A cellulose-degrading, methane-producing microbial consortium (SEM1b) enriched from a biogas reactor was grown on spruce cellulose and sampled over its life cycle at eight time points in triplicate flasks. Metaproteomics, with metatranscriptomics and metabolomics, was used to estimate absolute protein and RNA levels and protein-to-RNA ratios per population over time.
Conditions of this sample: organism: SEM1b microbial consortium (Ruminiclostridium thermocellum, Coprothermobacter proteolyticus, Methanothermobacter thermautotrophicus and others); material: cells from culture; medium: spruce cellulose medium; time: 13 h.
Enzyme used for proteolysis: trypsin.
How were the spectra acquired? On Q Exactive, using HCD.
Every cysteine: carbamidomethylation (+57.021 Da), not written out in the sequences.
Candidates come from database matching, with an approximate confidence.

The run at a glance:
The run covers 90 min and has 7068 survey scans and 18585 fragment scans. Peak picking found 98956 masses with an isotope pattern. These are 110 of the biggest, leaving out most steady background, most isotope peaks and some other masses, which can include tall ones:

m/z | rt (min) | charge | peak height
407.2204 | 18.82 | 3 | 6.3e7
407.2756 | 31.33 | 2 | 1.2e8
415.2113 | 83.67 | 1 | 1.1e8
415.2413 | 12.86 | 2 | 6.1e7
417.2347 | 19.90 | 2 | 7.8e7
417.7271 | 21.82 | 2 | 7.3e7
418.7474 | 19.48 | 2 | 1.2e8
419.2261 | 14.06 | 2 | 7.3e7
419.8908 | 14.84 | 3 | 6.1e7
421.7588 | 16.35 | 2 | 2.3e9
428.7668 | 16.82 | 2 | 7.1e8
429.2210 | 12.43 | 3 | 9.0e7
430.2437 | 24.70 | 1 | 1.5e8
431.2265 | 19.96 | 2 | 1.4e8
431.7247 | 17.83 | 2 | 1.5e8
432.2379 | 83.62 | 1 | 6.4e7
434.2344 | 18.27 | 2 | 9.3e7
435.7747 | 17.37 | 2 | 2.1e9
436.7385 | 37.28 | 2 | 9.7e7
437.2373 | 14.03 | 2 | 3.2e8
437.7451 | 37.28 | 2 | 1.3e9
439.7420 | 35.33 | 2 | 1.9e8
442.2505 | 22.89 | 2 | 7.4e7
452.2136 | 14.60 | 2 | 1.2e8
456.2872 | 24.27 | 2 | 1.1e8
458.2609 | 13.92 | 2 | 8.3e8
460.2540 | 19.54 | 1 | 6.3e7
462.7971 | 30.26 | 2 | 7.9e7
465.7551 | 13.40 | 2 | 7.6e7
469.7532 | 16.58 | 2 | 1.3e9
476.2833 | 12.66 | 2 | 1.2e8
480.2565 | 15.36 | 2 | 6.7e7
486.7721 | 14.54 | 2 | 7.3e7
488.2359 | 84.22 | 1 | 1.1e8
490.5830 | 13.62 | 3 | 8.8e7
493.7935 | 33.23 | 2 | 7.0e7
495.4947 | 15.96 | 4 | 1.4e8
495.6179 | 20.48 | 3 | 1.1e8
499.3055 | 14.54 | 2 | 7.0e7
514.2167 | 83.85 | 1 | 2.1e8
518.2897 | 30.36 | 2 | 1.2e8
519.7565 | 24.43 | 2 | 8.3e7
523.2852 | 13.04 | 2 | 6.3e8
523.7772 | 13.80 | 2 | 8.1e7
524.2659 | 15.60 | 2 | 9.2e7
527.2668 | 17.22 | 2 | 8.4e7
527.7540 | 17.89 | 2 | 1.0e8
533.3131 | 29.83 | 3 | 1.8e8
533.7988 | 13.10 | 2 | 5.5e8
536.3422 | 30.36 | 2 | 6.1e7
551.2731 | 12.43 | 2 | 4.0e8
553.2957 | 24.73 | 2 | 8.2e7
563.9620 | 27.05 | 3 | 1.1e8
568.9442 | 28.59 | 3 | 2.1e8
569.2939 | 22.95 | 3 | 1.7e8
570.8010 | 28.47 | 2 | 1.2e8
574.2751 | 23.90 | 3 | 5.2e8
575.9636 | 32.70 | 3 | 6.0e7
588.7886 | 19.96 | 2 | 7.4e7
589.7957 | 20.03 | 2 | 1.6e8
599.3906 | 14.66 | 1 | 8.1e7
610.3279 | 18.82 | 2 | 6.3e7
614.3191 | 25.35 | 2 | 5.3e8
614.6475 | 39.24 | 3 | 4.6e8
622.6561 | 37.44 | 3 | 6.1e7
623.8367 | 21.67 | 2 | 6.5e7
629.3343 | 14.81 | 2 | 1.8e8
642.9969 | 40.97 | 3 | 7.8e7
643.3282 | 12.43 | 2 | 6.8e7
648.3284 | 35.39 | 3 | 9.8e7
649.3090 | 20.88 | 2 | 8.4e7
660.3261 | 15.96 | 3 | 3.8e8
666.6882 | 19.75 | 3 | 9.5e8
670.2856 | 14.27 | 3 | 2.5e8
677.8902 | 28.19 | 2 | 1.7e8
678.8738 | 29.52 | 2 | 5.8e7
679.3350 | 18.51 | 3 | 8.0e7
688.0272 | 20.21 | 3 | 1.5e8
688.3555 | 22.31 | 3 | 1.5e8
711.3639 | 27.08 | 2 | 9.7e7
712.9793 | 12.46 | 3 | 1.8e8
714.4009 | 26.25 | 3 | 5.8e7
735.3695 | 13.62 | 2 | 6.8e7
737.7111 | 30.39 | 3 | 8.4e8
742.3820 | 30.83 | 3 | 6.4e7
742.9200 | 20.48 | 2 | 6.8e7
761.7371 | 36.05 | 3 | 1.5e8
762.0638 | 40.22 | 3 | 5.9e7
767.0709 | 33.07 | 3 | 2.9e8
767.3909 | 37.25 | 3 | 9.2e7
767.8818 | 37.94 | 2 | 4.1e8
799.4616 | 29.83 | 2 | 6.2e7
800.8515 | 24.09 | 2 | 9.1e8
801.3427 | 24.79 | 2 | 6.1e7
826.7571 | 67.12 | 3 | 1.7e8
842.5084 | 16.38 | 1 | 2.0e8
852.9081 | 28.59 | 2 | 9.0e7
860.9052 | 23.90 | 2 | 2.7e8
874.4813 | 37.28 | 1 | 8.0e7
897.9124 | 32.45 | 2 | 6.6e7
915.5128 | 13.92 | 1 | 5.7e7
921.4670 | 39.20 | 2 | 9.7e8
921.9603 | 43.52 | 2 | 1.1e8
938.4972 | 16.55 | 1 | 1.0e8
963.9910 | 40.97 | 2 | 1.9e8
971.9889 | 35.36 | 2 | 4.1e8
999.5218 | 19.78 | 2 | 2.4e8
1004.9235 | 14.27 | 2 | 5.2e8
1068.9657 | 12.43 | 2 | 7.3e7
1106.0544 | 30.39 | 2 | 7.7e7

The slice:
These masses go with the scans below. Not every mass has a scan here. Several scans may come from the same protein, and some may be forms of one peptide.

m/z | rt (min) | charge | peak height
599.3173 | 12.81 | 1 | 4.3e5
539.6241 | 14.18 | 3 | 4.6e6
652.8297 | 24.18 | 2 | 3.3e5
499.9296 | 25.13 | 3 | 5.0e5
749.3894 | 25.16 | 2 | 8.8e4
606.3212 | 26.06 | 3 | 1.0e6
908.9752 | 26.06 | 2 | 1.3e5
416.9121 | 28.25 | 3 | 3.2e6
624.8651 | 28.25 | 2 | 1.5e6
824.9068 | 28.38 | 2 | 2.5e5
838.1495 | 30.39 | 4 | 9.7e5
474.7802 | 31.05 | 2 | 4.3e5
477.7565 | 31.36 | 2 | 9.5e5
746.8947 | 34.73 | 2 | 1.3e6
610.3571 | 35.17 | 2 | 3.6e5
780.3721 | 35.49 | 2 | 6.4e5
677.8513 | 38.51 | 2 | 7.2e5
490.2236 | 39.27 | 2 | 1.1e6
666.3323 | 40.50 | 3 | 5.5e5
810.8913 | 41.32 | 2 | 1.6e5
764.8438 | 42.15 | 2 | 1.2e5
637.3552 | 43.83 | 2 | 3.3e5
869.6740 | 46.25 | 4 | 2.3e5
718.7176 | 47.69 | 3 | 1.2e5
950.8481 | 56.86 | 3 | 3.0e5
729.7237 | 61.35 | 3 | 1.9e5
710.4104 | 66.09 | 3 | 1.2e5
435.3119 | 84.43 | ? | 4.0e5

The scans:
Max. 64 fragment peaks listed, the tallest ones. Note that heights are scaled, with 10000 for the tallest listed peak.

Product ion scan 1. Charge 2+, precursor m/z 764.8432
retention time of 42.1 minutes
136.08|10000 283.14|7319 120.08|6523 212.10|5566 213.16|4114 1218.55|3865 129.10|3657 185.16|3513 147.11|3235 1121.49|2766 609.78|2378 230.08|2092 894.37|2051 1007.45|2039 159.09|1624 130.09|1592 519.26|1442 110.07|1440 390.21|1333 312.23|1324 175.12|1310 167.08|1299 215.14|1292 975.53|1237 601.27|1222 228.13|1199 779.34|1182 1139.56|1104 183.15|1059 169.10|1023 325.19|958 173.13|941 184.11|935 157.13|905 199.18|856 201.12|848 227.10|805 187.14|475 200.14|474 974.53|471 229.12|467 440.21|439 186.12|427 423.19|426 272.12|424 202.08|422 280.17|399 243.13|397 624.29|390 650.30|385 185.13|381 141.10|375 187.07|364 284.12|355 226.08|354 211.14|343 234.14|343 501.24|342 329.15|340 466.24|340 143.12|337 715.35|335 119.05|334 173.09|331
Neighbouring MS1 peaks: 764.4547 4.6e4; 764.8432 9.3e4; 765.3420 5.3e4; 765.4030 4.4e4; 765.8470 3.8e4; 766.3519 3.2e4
Peptide call: YFPNLDEMEGWK [high]
Assignments: 120.08: immonium F, 129.10: y1-18, 130.09: y1-17, 136.08: immonium Y, 147.11: y1, 159.09: immonium W, 184.11: int(PN-28), 187.07: int(EG), 200.14: int(NL-28), 201.12: int(LD-28), 212.10: int(PN), 228.13: int(NL), 229.12: int(LD), 283.14: a2, 325.19: int(PNL), 390.21: y3, 440.21: int(PNLD), 501.24: y4-18, 519.26: y4, 601.27: y10-17^2, 609.78: y10^2, 650.30: y5, 779.34: y6, 894.37: y7, 1007.45: y8, 1121.49: y9, 1218.55: y10

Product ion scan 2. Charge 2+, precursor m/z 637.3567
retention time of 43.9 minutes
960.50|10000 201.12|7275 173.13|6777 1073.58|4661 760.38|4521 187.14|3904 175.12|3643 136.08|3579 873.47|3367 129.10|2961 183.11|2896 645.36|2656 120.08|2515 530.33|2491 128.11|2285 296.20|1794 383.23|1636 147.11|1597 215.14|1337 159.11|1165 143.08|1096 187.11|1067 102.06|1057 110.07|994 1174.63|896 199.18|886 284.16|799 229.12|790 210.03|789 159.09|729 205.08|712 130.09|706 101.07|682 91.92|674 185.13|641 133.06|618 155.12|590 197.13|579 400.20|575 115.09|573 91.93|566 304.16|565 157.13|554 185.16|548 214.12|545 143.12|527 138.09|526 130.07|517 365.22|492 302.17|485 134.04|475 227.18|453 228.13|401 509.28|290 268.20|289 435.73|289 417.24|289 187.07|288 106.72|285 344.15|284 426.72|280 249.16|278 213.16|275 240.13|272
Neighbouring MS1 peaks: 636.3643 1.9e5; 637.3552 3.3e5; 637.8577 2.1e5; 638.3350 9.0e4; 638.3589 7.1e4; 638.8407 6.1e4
Peptide call: VTISIDDLLER [high]
Assignments: 102.06: immonium E, 173.13: a2, 175.12: y1, 183.11: b2-18, 187.14: int(TI-28), 197.13: int(TI-18), 199.18: int(LL-28), 201.12: b2, 215.14: int(TI), 227.18: int(LL), 229.12: int(ID), 284.16: int(TIS-18), 296.20: b3-18, 302.17: int(TIS), 304.16: y2, 344.15: int(IDD), 383.23: b4-18, 417.24: y3, 530.33: y4, 645.36: y5, 760.38: y6, 873.47: y7, 960.50: y8, 1073.58: y9, 1174.63: y10

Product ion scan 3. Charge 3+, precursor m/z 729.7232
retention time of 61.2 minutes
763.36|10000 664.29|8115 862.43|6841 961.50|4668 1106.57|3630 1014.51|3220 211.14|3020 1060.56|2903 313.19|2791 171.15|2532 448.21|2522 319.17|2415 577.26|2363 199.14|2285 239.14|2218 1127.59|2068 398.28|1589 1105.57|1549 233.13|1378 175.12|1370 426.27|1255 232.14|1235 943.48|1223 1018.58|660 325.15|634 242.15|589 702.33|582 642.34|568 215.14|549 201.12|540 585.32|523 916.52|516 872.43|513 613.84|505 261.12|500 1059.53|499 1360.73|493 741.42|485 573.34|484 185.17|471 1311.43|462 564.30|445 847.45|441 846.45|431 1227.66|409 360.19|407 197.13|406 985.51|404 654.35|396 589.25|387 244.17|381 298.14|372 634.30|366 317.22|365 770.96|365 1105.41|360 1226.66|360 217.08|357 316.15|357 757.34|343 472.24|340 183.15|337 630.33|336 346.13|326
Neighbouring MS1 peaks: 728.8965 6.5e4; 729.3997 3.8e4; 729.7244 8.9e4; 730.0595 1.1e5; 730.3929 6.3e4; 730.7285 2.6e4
Peptide call: AALGISEVSDAIVVVVSEESGR [high]
Assignments: 171.15: int(VV-28), 175.12: y1, 199.14: int(VV), 201.12: int(IS), 217.08: int(SE), 232.14: y2, 242.15: int(ALG), 298.14: int(SEV-18), 313.19: b4, 316.15: int(SEV), 319.17: y3, 346.13: int(SEE), 398.28: a5, 426.27: b5, 448.21: y4, 577.26: y5, 613.84: y12-18^2, 642.34: b7, 664.29: y6, 741.42: b8, 763.36: y7, 862.43: y8, 872.43: y17-18^2, 943.48: b10, 961.50: y9, 1014.51: b11, 1060.56: y10, 1127.59: b12, 1226.66: b13, 1227.66: y12-17

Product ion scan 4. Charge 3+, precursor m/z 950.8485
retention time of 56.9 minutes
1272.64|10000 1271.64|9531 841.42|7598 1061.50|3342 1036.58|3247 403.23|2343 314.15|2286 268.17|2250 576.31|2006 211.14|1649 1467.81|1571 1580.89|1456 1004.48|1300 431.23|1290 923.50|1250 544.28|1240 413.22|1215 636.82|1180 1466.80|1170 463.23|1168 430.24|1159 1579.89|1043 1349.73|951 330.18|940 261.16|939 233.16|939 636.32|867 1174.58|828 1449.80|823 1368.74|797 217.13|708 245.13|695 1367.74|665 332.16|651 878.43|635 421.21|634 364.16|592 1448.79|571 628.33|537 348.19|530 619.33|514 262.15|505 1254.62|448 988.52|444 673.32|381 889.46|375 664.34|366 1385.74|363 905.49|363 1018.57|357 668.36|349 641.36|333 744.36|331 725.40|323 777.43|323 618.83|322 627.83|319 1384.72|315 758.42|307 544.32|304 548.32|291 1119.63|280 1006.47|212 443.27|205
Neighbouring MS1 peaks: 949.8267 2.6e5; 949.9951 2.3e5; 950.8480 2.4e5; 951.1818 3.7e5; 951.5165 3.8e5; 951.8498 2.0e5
Peptide call: LFSIPEHVIPFSVIPLGYPAENPGTR [high]
Assignments: 211.14: int(IP), 217.13: int(PF-28), 233.16: a2, 245.13: int(PF), 261.16: b2, 268.17: int(PLG), 314.15: int(PFS-18), 330.18: b3-18, 332.16: int(PFS), 348.19: b3, 364.16: int(PEH), 413.22: y4-17, 421.21: y8^2, 430.24: y4, 431.23: int(PFSV), 443.27: b4-18, 463.23: int(PEHV), 544.28: y5, 544.32: int(PFSVI), 576.31: int(PEHVI), 636.32: y12^2, 636.82: y12^2 isotope, 673.32: y6, 744.36: y7, 841.42: y8, 905.49: b8-18, 923.50: b8, 1004.48: y9, 1018.57: b9-18, 1036.58: b9, 1061.50: y10, 1174.58: y11, 1254.62: y12-17, 1271.64: y12, 1272.64: y12 isotope, 1349.73: b12-18, 1367.74: b12, 1368.74: b12 isotope, 1384.72: y13, 1448.79: b13-18, 1449.80: b13-18 isotope, 1466.80: b13, 1467.81: b13 isotope, 1579.89: b14, 1580.89: b14 isotope

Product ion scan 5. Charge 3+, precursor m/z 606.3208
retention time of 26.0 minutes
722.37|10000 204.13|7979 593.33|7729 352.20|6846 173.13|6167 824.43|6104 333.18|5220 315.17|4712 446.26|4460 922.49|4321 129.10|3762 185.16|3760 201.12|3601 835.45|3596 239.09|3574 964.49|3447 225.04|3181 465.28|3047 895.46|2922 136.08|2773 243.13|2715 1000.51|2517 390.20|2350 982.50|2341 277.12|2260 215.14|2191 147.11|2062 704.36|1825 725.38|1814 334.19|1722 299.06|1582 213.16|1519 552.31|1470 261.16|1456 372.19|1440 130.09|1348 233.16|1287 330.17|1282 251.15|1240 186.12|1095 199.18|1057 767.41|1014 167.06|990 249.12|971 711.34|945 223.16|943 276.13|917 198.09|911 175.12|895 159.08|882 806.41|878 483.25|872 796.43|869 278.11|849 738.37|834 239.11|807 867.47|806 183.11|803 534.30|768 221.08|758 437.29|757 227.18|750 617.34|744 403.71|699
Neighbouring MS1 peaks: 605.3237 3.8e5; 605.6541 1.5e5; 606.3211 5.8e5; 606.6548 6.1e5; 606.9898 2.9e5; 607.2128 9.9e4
Peptide call: ITHISTGGGASLEFLEGK [high]
Assignments: 129.10: y1-18, 130.09: y1-17, 147.11: y1, 159.08: int(TG), 173.13: int(IS-28), 183.11: int(IS-18), 186.12: y2-18, 201.12: int(IS), 204.13: y2, 215.14: b2, 223.16: int(HI-28), 233.16: int(FL-28), 239.11: int(TH), 243.13: int(LE), 249.12: int(EF-28), 251.15: int(HI), 261.16: int(FL), 277.12: int(EF), 315.17: y3-18, 330.17: int(SLE), 333.18: y3, 334.19: b3-18, 352.20: b3, 372.19: int(LEF-18), 390.20: int(LEF), 403.71: b9-18^2, 437.29: a4, 446.26: y4, 465.28: b4, 534.30: b5-18, 552.31: b5, 593.33: y5, 704.36: y6-18, 722.37: y6, 767.41: b8, 796.43: a9, 806.41: b9-18, 824.43: b9, 835.45: y7, 867.47: a10, 895.46: b10, 922.49: y8, 964.49: b11-18, 982.50: b11

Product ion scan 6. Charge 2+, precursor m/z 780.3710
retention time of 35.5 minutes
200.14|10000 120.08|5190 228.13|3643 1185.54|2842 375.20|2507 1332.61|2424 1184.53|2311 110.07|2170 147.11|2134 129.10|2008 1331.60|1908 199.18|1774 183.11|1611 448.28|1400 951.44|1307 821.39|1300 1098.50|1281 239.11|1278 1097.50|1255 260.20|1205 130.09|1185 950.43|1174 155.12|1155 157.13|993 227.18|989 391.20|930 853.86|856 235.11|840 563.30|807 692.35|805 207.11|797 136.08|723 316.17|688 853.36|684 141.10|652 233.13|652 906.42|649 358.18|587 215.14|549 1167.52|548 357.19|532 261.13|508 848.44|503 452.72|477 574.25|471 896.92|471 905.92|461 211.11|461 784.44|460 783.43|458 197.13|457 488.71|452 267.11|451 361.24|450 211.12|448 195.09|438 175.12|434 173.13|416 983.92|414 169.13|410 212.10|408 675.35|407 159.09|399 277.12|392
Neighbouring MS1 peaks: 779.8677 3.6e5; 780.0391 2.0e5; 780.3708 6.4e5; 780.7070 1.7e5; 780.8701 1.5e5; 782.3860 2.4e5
Peptide call: NLFSFEEEDSTIK selected as M+1 [high]
Assignments: 120.08: immonium F, 129.10: y1-18, 130.09: y1-17, 147.11: y1, 197.13: int(TI-18), 200.14: a2, 207.11: int(FS-28), 211.11: b2-17, 215.14: int(TI), 228.13: b2, 235.11: int(FS), 260.20: y2, 277.12: int(FE), 357.19: b3-18, 358.18: b3-17, 361.24: y3, 375.20: b3, 448.28: y4, 563.30: y5, 692.35: y6, 821.39: y7, 950.43: y8, 951.44: y8 isotope, 1097.50: y9, 1098.50: y9 isotope, 1184.53: y10, 1185.54: y10 isotope, 1331.60: y11, 1332.61: y11 isotope

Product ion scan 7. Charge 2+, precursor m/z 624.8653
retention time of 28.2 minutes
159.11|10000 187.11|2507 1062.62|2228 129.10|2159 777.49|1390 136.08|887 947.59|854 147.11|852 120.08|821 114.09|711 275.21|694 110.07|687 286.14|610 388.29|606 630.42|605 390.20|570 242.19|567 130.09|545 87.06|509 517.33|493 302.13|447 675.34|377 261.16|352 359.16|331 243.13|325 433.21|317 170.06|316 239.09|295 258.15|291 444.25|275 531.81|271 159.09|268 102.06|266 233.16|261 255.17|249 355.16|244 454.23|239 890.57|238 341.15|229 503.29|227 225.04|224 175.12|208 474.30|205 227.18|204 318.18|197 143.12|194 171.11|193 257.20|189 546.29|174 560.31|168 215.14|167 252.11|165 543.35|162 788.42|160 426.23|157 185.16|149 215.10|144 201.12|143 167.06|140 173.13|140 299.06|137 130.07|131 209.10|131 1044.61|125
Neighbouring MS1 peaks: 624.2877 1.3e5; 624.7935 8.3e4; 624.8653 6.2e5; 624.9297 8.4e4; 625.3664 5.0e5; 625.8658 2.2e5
Peptide call: SVDGLFLELKK [high]
Assignments: 102.06: immonium E, 120.08: immonium F, 129.10: y1-18, 130.09: y1-17, 143.12: int(GL-28), 147.11: y1, 159.11: a2, 171.11: int(GL), 187.11: b2, 215.10: int(VD), 215.14: int(LE-28), 233.16: int(LF-28), 242.19: int(LK), 243.13: int(LE), 257.20: y2-18, 261.16: int(LF), 275.21: y2, 286.14: int(DGL), 302.13: b3, 318.18: int(GLF), 341.15: b4-18, 359.16: b4, 388.29: y3, 390.20: int(FLE), 433.21: int(DGLF), 454.23: b5-18, 474.30: y8^2, 503.29: int(LFLE), 517.33: y4, 531.81: y9^2, 630.42: y5, 777.49: y6, 890.57: y7, 947.59: y8, 1044.61: y9-18, 1062.62: y9

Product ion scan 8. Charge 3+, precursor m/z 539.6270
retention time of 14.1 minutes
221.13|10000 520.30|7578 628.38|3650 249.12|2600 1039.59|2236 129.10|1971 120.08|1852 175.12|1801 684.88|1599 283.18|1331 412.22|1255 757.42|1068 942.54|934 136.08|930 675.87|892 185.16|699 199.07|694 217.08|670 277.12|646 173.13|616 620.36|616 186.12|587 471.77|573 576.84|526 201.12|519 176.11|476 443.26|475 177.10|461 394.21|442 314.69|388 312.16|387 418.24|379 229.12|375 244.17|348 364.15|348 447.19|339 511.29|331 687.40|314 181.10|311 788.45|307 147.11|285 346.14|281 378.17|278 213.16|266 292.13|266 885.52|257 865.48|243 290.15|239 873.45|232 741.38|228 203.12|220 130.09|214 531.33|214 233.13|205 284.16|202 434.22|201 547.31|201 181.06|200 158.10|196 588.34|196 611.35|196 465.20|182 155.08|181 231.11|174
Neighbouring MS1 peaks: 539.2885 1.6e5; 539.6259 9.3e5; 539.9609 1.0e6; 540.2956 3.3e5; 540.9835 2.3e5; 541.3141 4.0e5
Peptide call: TFESLPGKEPLKDR [high]
Assignments: 120.08: immonium F, 155.08: int(PG), 173.13: int(SL-28), 175.12: y1, 186.12: int(GK), 199.07: int(ES-18), 201.12: int(SL), 217.08: int(ES), 221.13: a2, 231.11: b2-18, 249.12: b2, 277.12: int(FE), 283.18: int(PGK), 290.15: y2, 314.69: y5^2, 346.14: int(FES-18), 364.15: int(FES), 378.17: b3, 412.22: int(PGKE), 418.24: y3, 443.26: y7^2, 447.19: b4-18, 465.20: b4, 471.77: y8^2, 511.29: y9-18^2, 520.30: y9^2, 531.33: y4, 576.84: y10^2, 611.35: y5-17, 620.36: y11^2, 628.38: y5, 675.87: y12-18^2, 684.88: y12^2, 757.42: y6, 885.52: y7, 942.54: y8, 1039.59: y9

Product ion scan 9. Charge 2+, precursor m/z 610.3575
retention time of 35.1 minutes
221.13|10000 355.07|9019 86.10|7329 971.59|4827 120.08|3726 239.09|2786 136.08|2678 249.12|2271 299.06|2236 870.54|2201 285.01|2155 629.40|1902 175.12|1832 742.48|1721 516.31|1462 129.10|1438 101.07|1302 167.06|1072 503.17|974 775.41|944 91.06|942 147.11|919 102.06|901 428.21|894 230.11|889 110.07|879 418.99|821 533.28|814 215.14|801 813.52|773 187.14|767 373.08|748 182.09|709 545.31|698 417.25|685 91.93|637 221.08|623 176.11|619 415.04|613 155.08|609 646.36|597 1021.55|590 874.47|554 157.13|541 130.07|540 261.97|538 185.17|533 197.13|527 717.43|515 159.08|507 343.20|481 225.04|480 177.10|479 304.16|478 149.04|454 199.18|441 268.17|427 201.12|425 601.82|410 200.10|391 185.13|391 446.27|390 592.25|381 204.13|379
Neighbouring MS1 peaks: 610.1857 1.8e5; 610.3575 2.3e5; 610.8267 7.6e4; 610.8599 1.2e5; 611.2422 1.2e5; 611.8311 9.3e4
Peptide call: TFTGALIVIER [high]
Assignments: 86.10: immonium L/I, 102.06: immonium E, 120.08: immonium F, 157.13: int(AL-28), 159.08: int(TG), 175.12: y1, 185.13: int(AL), 221.13: a2, 230.11: int(TGA), 249.12: b2, 304.16: y2, 343.20: int(TGAL), 417.25: y3, 516.31: y4, 629.40: y5, 742.48: y6, 813.52: y7, 870.54: y8, 971.59: y9

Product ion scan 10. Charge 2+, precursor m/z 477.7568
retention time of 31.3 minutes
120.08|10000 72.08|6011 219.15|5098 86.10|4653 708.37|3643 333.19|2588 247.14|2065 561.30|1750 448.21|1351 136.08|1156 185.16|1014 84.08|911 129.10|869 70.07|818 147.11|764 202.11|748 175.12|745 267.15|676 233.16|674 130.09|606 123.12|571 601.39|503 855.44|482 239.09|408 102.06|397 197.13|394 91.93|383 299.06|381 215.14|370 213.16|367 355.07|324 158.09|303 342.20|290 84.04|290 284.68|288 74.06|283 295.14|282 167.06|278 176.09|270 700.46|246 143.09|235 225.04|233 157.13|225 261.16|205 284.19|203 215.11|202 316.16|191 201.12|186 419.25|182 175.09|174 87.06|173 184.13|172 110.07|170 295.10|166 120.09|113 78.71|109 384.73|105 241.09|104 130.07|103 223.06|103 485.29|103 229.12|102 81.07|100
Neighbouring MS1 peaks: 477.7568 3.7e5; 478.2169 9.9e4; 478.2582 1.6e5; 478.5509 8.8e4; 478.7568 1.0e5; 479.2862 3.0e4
Peptide call: VFFLDTGR [high]
Assignments: 72.08: immonium V, 74.06: immonium T, 86.10: immonium L/I, 120.08: immonium F, 158.09: y1-17, 175.12: y1, 201.12: int(LD-28), 215.11: y2-17, 219.15: a2, 229.12: int(LD), 233.16: int(FL-28), 247.14: b2, 261.16: int(FL), 267.15: int(FF-28), 295.14: int(FF), 316.16: y3-17, 333.19: y3, 448.21: y4, 561.30: y5, 708.37: y6, 855.44: y7

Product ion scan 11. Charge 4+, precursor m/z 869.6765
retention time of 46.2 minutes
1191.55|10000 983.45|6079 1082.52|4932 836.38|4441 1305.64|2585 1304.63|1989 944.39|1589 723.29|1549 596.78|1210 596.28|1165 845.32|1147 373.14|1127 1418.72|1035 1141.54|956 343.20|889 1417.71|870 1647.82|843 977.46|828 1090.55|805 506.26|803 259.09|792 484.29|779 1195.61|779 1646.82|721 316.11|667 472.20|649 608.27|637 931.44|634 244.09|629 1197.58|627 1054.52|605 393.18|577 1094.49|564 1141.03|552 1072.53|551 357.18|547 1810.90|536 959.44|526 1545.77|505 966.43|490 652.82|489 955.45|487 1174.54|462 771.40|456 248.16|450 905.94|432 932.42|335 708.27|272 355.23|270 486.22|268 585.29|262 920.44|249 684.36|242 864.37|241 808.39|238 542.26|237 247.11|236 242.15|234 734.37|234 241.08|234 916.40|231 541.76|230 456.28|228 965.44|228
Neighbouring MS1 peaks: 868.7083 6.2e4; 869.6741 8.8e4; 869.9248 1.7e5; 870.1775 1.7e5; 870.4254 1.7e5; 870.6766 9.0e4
Peptide call: KYNSDDIFVIGGEEVYTQLLPYCSEAHVTK [high]
Assignments: 241.08: int(EE-18), 242.15: int(QL), 244.09: int(GGE), 248.16: y2, 259.09: int(EE), 316.11: int(GEE), 343.20: int(TQL), 355.23: int(QLL), 357.18: int(IGGE), 373.14: int(GGEE), 393.18: int(YTQ), 456.28: int(TQLL), 484.29: y4, 506.26: int(YTQL), 541.76: b9^2, 542.26: b9^2 isotope, 596.28: y10^2, 596.78: y10^2 isotope, 608.27: b5, 652.82: y11^2, 684.36: y6, 723.29: b6, 771.40: y7, 808.39: a7, 836.38: b7, 931.44: y8, 955.45: a8, 965.44: b8-18, 966.43: b8-17, 983.45: b8, 1054.52: a9, 1082.52: b9, 1094.49: y9, 1141.03: y20^2, 1141.54: y20^2 isotope, 1191.55: y10, 1195.61: b10, 1197.58: y21^2, 1304.63: y11, 1305.64: y11 isotope, 1417.71: y12, 1545.77: y13, 1646.82: y14, 1647.82: y14 isotope

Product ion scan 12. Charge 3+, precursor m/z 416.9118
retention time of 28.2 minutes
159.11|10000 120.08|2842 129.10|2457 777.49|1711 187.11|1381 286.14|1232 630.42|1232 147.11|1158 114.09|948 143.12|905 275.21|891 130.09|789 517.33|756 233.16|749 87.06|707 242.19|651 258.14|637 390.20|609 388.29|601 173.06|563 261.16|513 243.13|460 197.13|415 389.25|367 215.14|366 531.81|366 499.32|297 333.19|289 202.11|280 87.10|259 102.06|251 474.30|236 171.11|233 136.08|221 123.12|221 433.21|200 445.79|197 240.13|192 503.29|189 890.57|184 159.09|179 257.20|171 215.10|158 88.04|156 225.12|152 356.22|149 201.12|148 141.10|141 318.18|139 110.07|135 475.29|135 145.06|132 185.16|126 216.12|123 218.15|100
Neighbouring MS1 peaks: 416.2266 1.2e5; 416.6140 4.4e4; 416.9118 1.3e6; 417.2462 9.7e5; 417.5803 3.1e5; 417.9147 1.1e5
The same neutral mass as scan 7, at another charge and at about the same time. Recurring here: scan 7's y2, y3, y4, y5, y6, y7, y8^2 and y9^2.
Peptide call: SVDGLFLELKK [high]
Assignments: 88.04: immonium D, 102.06: immonium E, 120.08: immonium F, 129.10: y1-18, 130.09: y1-17, 143.12: int(GL-28), 145.06: int(DG-28), 147.11: y1, 159.11: a2, 171.11: int(GL), 173.06: int(DG), 187.11: b2, 215.10: int(VD), 215.14: int(LE-28), 225.12: int(LE-18), 233.16: int(LF-28), 242.19: int(LK), 243.13: int(LE), 257.20: y2-18, 261.16: int(LF), 275.21: y2, 286.14: int(DGL), 318.18: int(GLF), 356.22: int(LEL), 388.29: y3, 389.25: y6^2, 390.20: int(FLE), 433.21: int(DGLF), 445.79: y7^2, 474.30: y8^2, 499.32: y4-18, 503.29: int(LFLE), 517.33: y4, 531.81: y9^2, 630.42: y5, 777.49: y6, 890.57: y7

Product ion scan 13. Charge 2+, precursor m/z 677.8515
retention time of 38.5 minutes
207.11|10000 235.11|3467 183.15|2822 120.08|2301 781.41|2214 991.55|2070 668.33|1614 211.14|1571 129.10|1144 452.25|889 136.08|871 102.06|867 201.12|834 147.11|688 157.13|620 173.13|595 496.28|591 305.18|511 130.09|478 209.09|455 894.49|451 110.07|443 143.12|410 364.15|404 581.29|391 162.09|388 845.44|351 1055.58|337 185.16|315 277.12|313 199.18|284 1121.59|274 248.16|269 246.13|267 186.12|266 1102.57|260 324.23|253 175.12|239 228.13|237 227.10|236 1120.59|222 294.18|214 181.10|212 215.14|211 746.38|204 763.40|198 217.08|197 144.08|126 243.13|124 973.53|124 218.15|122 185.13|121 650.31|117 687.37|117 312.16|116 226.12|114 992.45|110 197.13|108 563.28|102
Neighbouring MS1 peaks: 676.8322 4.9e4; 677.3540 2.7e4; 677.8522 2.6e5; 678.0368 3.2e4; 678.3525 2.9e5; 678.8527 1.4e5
Peptide call: SFEPILSEFGTK [high]
Assignments: 102.06: immonium E, 120.08: immonium F, 129.10: y1-18, 130.09: y1-17, 147.11: y1, 173.13: int(LS-28), 183.15: int(PI-28), 201.12: int(LS), 207.11: a2, 209.09: int(EP-18), 211.14: int(PI), 217.08: int(SE), 227.10: int(EP), 235.11: b2, 248.16: y2, 277.12: int(FE), 305.18: y3, 324.23: int(PIL), 364.15: b3, 452.25: y4, 496.28: y9^2, 563.28: y5-18, 581.29: y5, 650.31: y6-18, 668.33: y6, 687.37: b6, 763.40: y7-18, 781.41: y7, 894.49: y8, 973.53: y9-18, 991.55: y9, 1102.57: y10-18, 1120.59: y10, 1121.59: y10 isotope

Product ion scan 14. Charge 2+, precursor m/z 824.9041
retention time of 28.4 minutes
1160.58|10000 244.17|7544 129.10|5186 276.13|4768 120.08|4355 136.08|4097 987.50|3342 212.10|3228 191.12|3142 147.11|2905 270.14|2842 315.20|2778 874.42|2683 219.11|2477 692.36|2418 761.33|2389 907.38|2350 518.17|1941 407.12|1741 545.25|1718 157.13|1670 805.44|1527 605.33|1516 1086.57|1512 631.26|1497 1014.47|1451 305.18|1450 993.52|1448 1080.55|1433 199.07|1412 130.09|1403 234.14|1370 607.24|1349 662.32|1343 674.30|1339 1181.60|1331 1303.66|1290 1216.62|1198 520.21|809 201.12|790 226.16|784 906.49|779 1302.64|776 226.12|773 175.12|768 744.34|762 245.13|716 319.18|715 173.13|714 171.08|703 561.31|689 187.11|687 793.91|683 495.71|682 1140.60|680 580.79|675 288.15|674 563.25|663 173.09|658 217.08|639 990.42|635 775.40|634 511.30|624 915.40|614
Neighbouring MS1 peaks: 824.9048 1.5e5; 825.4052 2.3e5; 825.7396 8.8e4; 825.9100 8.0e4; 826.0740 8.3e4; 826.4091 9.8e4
Peptide call: AFGASEVILSGEEDPK [fairly high]
Assignments: 120.08: immonium F, 129.10: y1-18, 130.09: y1-17, 147.11: y1, 191.12: a2, 219.11: b2, 226.16: y2-18, 244.17: y2, 276.13: b3, 563.25: b6, 662.32: b7, 674.30: y6, 761.33: y7, 775.40: b8, 874.42: y8, 987.50: y9, 1086.57: y10, 1302.64: y12

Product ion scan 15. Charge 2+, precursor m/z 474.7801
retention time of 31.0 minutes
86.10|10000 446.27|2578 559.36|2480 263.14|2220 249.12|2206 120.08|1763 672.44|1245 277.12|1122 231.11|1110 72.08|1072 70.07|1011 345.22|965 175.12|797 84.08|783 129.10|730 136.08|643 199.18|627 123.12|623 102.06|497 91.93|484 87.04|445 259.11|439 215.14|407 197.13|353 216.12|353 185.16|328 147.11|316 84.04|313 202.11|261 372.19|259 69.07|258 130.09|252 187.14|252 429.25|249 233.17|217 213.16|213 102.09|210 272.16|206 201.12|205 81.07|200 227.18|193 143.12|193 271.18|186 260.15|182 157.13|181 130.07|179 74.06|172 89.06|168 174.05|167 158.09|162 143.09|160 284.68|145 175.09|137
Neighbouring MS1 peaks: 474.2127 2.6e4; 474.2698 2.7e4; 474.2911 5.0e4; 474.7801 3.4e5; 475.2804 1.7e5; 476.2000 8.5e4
Peptide call: EFIITGLR [high]
Assignments: 74.06: immonium T, 84.04: immonium E-18, 86.10: immonium L/I, 102.06: a1, 120.08: immonium F, 158.09: y1-17, 175.12: y1, 187.14: int(IT-28), 197.13: int(IT-18), 199.18: int(II-28), 215.14: int(IT), 227.18: int(II), 249.12: a2, 259.11: b2-18, 271.18: y2-17, 272.16: int(ITG), 277.12: b2, 345.22: y3, 372.19: b3-18, 429.25: y4-17, 446.27: y4, 559.36: y5, 672.44: y6

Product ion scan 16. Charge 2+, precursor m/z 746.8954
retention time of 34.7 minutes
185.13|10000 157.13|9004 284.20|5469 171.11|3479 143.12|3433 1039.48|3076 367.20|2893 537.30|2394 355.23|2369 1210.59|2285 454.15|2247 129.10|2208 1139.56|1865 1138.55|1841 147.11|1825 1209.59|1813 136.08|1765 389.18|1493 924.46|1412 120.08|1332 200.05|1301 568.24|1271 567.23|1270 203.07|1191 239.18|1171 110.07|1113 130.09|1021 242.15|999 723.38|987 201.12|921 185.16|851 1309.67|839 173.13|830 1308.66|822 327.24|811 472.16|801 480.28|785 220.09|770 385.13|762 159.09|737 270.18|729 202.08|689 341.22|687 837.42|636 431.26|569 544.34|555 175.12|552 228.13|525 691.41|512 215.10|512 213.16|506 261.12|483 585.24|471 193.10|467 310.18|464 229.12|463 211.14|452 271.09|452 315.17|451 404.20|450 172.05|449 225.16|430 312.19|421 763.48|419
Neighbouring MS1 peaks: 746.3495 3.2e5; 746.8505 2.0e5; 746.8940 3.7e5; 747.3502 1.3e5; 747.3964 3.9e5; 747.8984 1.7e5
Peptide call: AIVAVDSNWGIGYK [high]
Assignments: 129.10: y1-18, 130.09: y1-17, 136.08: immonium Y, 143.12: int(VA-28), 147.11: y1, 157.13: a2, 159.09: immonium W, 171.11: int(VA), 185.13: b2, 185.16: int(IV-28), 202.08: int(SN), 203.07: int(DS), 213.16: int(IV), 215.10: int(VD), 228.13: int(GIG), 270.18: int(VAV), 284.20: b3, 310.18: y2, 327.24: a4, 355.23: b4, 367.20: y3, 480.28: y4, 537.30: y5, 723.38: y6, 837.42: y7, 924.46: y8, 1039.48: y9, 1138.55: y10, 1139.56: y10 isotope, 1209.59: y11, 1210.59: y11 isotope, 1308.66: y12, 1309.67: y12 isotope

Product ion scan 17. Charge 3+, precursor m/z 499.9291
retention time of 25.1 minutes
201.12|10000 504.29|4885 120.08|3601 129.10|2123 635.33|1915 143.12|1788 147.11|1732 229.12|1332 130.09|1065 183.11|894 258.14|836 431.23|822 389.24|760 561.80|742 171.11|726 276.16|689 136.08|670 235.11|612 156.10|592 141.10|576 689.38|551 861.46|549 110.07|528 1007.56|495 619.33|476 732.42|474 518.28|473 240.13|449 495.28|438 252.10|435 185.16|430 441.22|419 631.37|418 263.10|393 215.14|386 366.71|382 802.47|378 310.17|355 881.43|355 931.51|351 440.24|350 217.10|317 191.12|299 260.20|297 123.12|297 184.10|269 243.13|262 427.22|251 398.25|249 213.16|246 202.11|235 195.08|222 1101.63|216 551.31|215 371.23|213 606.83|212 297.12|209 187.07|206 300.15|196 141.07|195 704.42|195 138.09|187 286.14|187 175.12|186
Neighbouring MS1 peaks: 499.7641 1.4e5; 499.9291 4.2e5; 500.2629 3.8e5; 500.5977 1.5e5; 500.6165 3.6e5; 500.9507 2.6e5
Peptide call: DLFDPDRIHLEK [high]
Assignments: 110.07: immonium H, 120.08: immonium F, 129.10: y1-18, 130.09: y1-17, 147.11: y1, 201.12: a2, 215.14: int(LE-28), 229.12: b2, 235.11: int(FD-28), 243.13: int(LE), 258.14: y2-18, 263.10: int(FD), 276.16: y2, 371.23: y3-18, 389.24: y3, 398.25: y6^2, 495.28: y8-18^2, 504.29: y8^2, 561.80: y9^2, 619.33: int(PDRIH), 635.33: y10^2, 732.42: int(PDRIHL), 1007.56: y8

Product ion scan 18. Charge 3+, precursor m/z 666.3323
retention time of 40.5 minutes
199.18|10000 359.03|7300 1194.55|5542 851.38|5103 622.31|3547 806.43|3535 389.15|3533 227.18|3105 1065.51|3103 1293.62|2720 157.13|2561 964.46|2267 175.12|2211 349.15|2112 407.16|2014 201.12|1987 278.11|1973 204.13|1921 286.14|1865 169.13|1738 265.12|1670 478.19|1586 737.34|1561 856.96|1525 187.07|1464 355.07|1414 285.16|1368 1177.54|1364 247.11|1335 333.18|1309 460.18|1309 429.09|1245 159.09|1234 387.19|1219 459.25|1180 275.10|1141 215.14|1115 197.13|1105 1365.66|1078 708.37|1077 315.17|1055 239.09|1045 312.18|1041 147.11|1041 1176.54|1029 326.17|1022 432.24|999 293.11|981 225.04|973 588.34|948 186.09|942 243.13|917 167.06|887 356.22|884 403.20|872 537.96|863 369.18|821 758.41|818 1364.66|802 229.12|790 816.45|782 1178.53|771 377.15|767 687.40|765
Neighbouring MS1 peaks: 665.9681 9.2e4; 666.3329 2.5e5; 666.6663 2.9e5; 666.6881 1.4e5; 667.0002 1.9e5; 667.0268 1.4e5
Peptide call: IIEYNAVETINDYFHR [high]
Assignments: 175.12: y1, 199.18: a2, 227.18: b2, 285.16: int(NAV), 312.18: y2, 349.15: int(YNA), 356.22: b3, 389.15: int(EYN-18), 407.16: int(EYN), 459.25: y3, 478.19: int(EYNA), 622.31: y4, 737.34: y5, 851.38: y6, 964.46: y7, 1065.51: y8, 1176.54: y9-18, 1177.54: y9-18 isotope, 1194.55: y9, 1293.62: y10, 1364.66: y11, 1365.66: y11 isotope

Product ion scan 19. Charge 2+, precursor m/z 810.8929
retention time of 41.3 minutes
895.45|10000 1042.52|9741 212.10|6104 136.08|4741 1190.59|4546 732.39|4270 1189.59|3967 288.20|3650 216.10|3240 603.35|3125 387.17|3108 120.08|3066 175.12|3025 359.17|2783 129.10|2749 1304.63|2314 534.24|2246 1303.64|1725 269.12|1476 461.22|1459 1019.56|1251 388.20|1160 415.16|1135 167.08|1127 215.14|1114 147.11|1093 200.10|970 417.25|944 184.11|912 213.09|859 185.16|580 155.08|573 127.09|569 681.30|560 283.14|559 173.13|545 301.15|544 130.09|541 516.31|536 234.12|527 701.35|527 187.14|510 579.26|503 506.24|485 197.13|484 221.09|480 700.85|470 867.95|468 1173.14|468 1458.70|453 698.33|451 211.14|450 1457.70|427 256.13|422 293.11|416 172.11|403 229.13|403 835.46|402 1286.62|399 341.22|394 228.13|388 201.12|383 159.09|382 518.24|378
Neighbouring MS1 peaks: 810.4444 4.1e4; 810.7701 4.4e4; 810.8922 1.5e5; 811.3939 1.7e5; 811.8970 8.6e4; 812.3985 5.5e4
Peptide call: YGPNFFYESVELR [high]
Assignments: 120.08: immonium F, 127.09: int(GP-28), 136.08: immonium Y, 155.08: int(GP), 175.12: y1, 184.11: int(PN-28), 212.10: int(PN), 221.09: b2, 269.12: int(GPN), 288.20: y2, 293.11: int(YE), 359.17: int(PNF), 415.16: b4-17, 417.25: y3, 506.24: int(PNFF), 516.31: y4, 579.26: b5, 603.35: y5, 700.85: y11^2, 701.35: y11^2 isotope, 732.39: y6, 895.45: y7, 1042.52: y8, 1189.59: y9, 1190.59: y9 isotope, 1303.64: y10, 1304.63: y10 isotope, 1457.70: y12, 1458.70: y12 isotope

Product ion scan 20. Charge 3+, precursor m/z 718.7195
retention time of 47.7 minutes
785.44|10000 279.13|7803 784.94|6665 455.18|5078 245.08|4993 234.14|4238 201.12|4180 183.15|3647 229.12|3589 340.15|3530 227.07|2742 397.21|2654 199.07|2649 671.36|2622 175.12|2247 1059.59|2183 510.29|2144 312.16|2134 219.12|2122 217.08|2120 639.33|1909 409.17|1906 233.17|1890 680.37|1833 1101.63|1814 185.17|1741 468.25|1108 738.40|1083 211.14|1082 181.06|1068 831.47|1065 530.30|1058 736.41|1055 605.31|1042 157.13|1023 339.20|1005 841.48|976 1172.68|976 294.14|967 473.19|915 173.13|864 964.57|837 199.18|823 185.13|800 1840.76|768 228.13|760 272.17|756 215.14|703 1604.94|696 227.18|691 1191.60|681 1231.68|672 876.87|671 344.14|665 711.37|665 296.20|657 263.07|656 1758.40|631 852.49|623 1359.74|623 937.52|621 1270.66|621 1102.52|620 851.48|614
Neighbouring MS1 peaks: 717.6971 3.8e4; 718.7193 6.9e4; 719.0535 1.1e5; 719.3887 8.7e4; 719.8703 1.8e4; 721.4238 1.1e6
Peptide call: EDIDIPIQEHLIVELYSK [high]
Assignments: 217.08: a2, 227.07: b2-18, 234.14: y2, 245.08: b2, 339.20: int(PIQ), 340.15: b3-18, 344.14: int(DID), 397.21: y3, 455.18: b4-18, 468.25: int(PIQE), 473.19: b4, 510.29: y4, 605.31: int(PIQEH), 639.33: y5, 671.36: y11-17^2, 736.41: y12^2, 738.40: y6, 784.94: y13^2, 785.44: y13^2 isotope, 841.48: y14^2, 851.48: y7, 852.49: y7 isotope, 964.57: y8, 1101.63: y9

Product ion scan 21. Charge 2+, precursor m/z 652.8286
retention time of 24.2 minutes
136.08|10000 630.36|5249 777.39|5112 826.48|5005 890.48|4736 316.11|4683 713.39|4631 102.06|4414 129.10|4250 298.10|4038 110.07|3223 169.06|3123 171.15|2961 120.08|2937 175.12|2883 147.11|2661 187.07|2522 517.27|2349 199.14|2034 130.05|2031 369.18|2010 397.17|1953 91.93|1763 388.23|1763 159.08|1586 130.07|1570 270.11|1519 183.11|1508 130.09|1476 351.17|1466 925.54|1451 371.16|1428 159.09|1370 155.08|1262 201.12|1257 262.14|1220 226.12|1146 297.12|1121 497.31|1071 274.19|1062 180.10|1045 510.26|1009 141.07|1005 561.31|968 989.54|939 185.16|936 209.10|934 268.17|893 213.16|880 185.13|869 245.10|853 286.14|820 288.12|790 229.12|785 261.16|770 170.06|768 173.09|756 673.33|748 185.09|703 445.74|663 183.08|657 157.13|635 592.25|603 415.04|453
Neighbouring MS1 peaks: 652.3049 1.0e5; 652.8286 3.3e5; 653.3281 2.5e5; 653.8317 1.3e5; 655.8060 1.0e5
Peptide call: EGEVLM[Oxidation]LENVR [high]
Assignments: 102.06: a1, 159.08: a2, 169.06: b2-18, 175.12: y1, 187.07: b2, 274.19: y2, 286.14: int(GEV), 288.12: a3, 298.10: b3-18, 316.11: b3, 388.23: y3, 397.17: b4-18, 445.74: y7^2, 510.26: b5-18, 517.27: y4, 630.36: y5, 713.39: y6-64, 777.39: y6, 826.48: y7-64, 890.48: y7, 925.54: y8-64, 989.54: y8

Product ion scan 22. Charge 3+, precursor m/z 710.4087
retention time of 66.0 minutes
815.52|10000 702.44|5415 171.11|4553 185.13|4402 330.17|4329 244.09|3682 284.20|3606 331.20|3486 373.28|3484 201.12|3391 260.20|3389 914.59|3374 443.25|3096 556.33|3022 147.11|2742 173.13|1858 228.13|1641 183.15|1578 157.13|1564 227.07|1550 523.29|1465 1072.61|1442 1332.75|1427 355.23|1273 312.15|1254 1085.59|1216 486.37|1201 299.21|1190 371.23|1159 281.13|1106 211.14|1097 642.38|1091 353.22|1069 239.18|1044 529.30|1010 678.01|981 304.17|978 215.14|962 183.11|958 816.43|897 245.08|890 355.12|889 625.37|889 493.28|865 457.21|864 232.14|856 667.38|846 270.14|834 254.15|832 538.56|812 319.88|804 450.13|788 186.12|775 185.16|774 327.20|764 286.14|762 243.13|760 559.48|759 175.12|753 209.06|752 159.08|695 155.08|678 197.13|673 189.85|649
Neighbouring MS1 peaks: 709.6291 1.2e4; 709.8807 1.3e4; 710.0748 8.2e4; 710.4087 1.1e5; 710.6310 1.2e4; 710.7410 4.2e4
Peptide call: VALASSLSIEDQVLTDILLK selected as M+1 [high]
Assignments: 147.11: y1, 171.11: b2, 260.20: y2, 284.20: b3, 312.15: int(SIE-18), 330.17: int(SIE), 355.23: b4, 373.28: y3, 443.25: int(LSIE), 486.37: y4, 529.30: b6, 642.38: b7, 702.44: y6, 815.52: y7, 914.59: y8

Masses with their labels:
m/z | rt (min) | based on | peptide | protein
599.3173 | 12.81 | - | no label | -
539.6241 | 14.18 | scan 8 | TFESLPGKEPLKDR | dihydrofolate reductase (A3DES9)
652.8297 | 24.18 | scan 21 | EGEVLM[Oxidation]LENVR | pgk
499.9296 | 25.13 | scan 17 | DLFDPDRIHLEK | MTH_120
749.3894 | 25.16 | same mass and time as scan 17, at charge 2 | DLFDPDRIHLEK | MTH_120
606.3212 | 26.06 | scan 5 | ITHISTGGGASLEFLEGK | pgk
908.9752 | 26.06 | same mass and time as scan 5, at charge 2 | ITHISTGGGASLEFLEGK | pgk
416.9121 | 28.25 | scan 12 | SVDGLFLELKK | dihydrofolate reductase (A3DES9)
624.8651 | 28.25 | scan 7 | SVDGLFLELKK | dihydrofolate reductase (A3DES9)
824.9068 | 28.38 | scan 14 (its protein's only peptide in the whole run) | AFGASEVILSGEEDPK | MTH_1113 (rests on one peptide)
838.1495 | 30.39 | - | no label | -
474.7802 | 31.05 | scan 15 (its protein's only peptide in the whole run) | EFIITGLR | CDP-diacylglycerol--glycerol-3-phosphate 3-phosphatidyltransferase (A3DDZ6) (rests on one peptide)
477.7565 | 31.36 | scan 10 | VFFLDTGR | cysH
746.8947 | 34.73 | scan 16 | AIVAVDSNWGIGYK | dihydrofolate reductase (A3DES9)
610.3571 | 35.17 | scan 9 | TFTGALIVIER | dacA
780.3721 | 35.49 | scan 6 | NLFSFEEEDSTIK selected as M+1 | dacA
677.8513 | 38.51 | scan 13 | SFEPILSEFGTK | Negative regulator of genetic competence (A3DBJ7)
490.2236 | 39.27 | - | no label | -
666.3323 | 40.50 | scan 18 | IIEYNAVETINDYFHR | Negative regulator of genetic competence (A3DBJ7)
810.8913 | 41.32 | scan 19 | YGPNFFYESVELR | cysH
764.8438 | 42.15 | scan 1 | YFPNLDEMEGWK | dihydrofolate reductase (A3DES9)
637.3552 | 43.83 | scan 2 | VTISIDDLLER | Negative regulator of genetic competence (A3DBJ7)
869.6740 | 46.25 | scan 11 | KYNSDDIFVIGGEEVYTQLLPYCSEAHVTK | dihydrofolate reductase (A3DES9)
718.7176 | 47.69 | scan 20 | EDIDIPIQEHLIVELYSK | rpsD
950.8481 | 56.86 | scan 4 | LFSIPEHVIPFSVIPLGYPAENPGTR | MTH_120
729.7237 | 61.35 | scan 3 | AALGISEVSDAIVVVVSEESGR | dacA
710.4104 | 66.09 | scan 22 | VALASSLSIEDQVLTDILLK selected as M+1 | cysH
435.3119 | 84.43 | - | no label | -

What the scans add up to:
- Scans 1, 7, 8, 11, 12 and 16: 5 peptides of dihydrofolate reductase (Cthe_1226, A3DES9, Acetivibrio thermocellus). These scans cover residues 3-16, 45-58, 79-118 and 128-139 of its 167 residues.
- Scans 2, 13 and 18: 3 peptides of Negative regulator of genetic competence (Cthe_0085, A3DBJ7, Acetivibrio thermocellus). These scans cover residues 13-23, 166-177 and 195-210 of its 210 residues.
- Scans 3, 6 and 9: 3 peptides of Diadenylate cyclase (dacA, A3DEL9, Acetivibrio thermocellus). These scans cover residues 117-129, 147-157 and 227-248 of its 292 residues.
- Scans 4 and 17: 2 peptides of Putative NADH dehydrogenase/NAD(P)H nitroreductase (MTH_120, O26223, Methanothermobacter thermautotrophicus). These scans cover residues 153-190 of its 191 residues.
- Scans 5 and 21: 2 peptides of Phosphoglycerate kinase (pgk, A3DBQ0, Acetivibrio thermocellus). These scans cover residues 112-122 and 369-386 of its 397 residues.
- Scans 10, 19 and 22: 3 peptides of Adenosine 5'-phosphosulfate reductase (cysH, A3DIF8, Acetivibrio thermocellus). These scans cover residues 34-53, 60-67 and 104-116 of its 239 residues.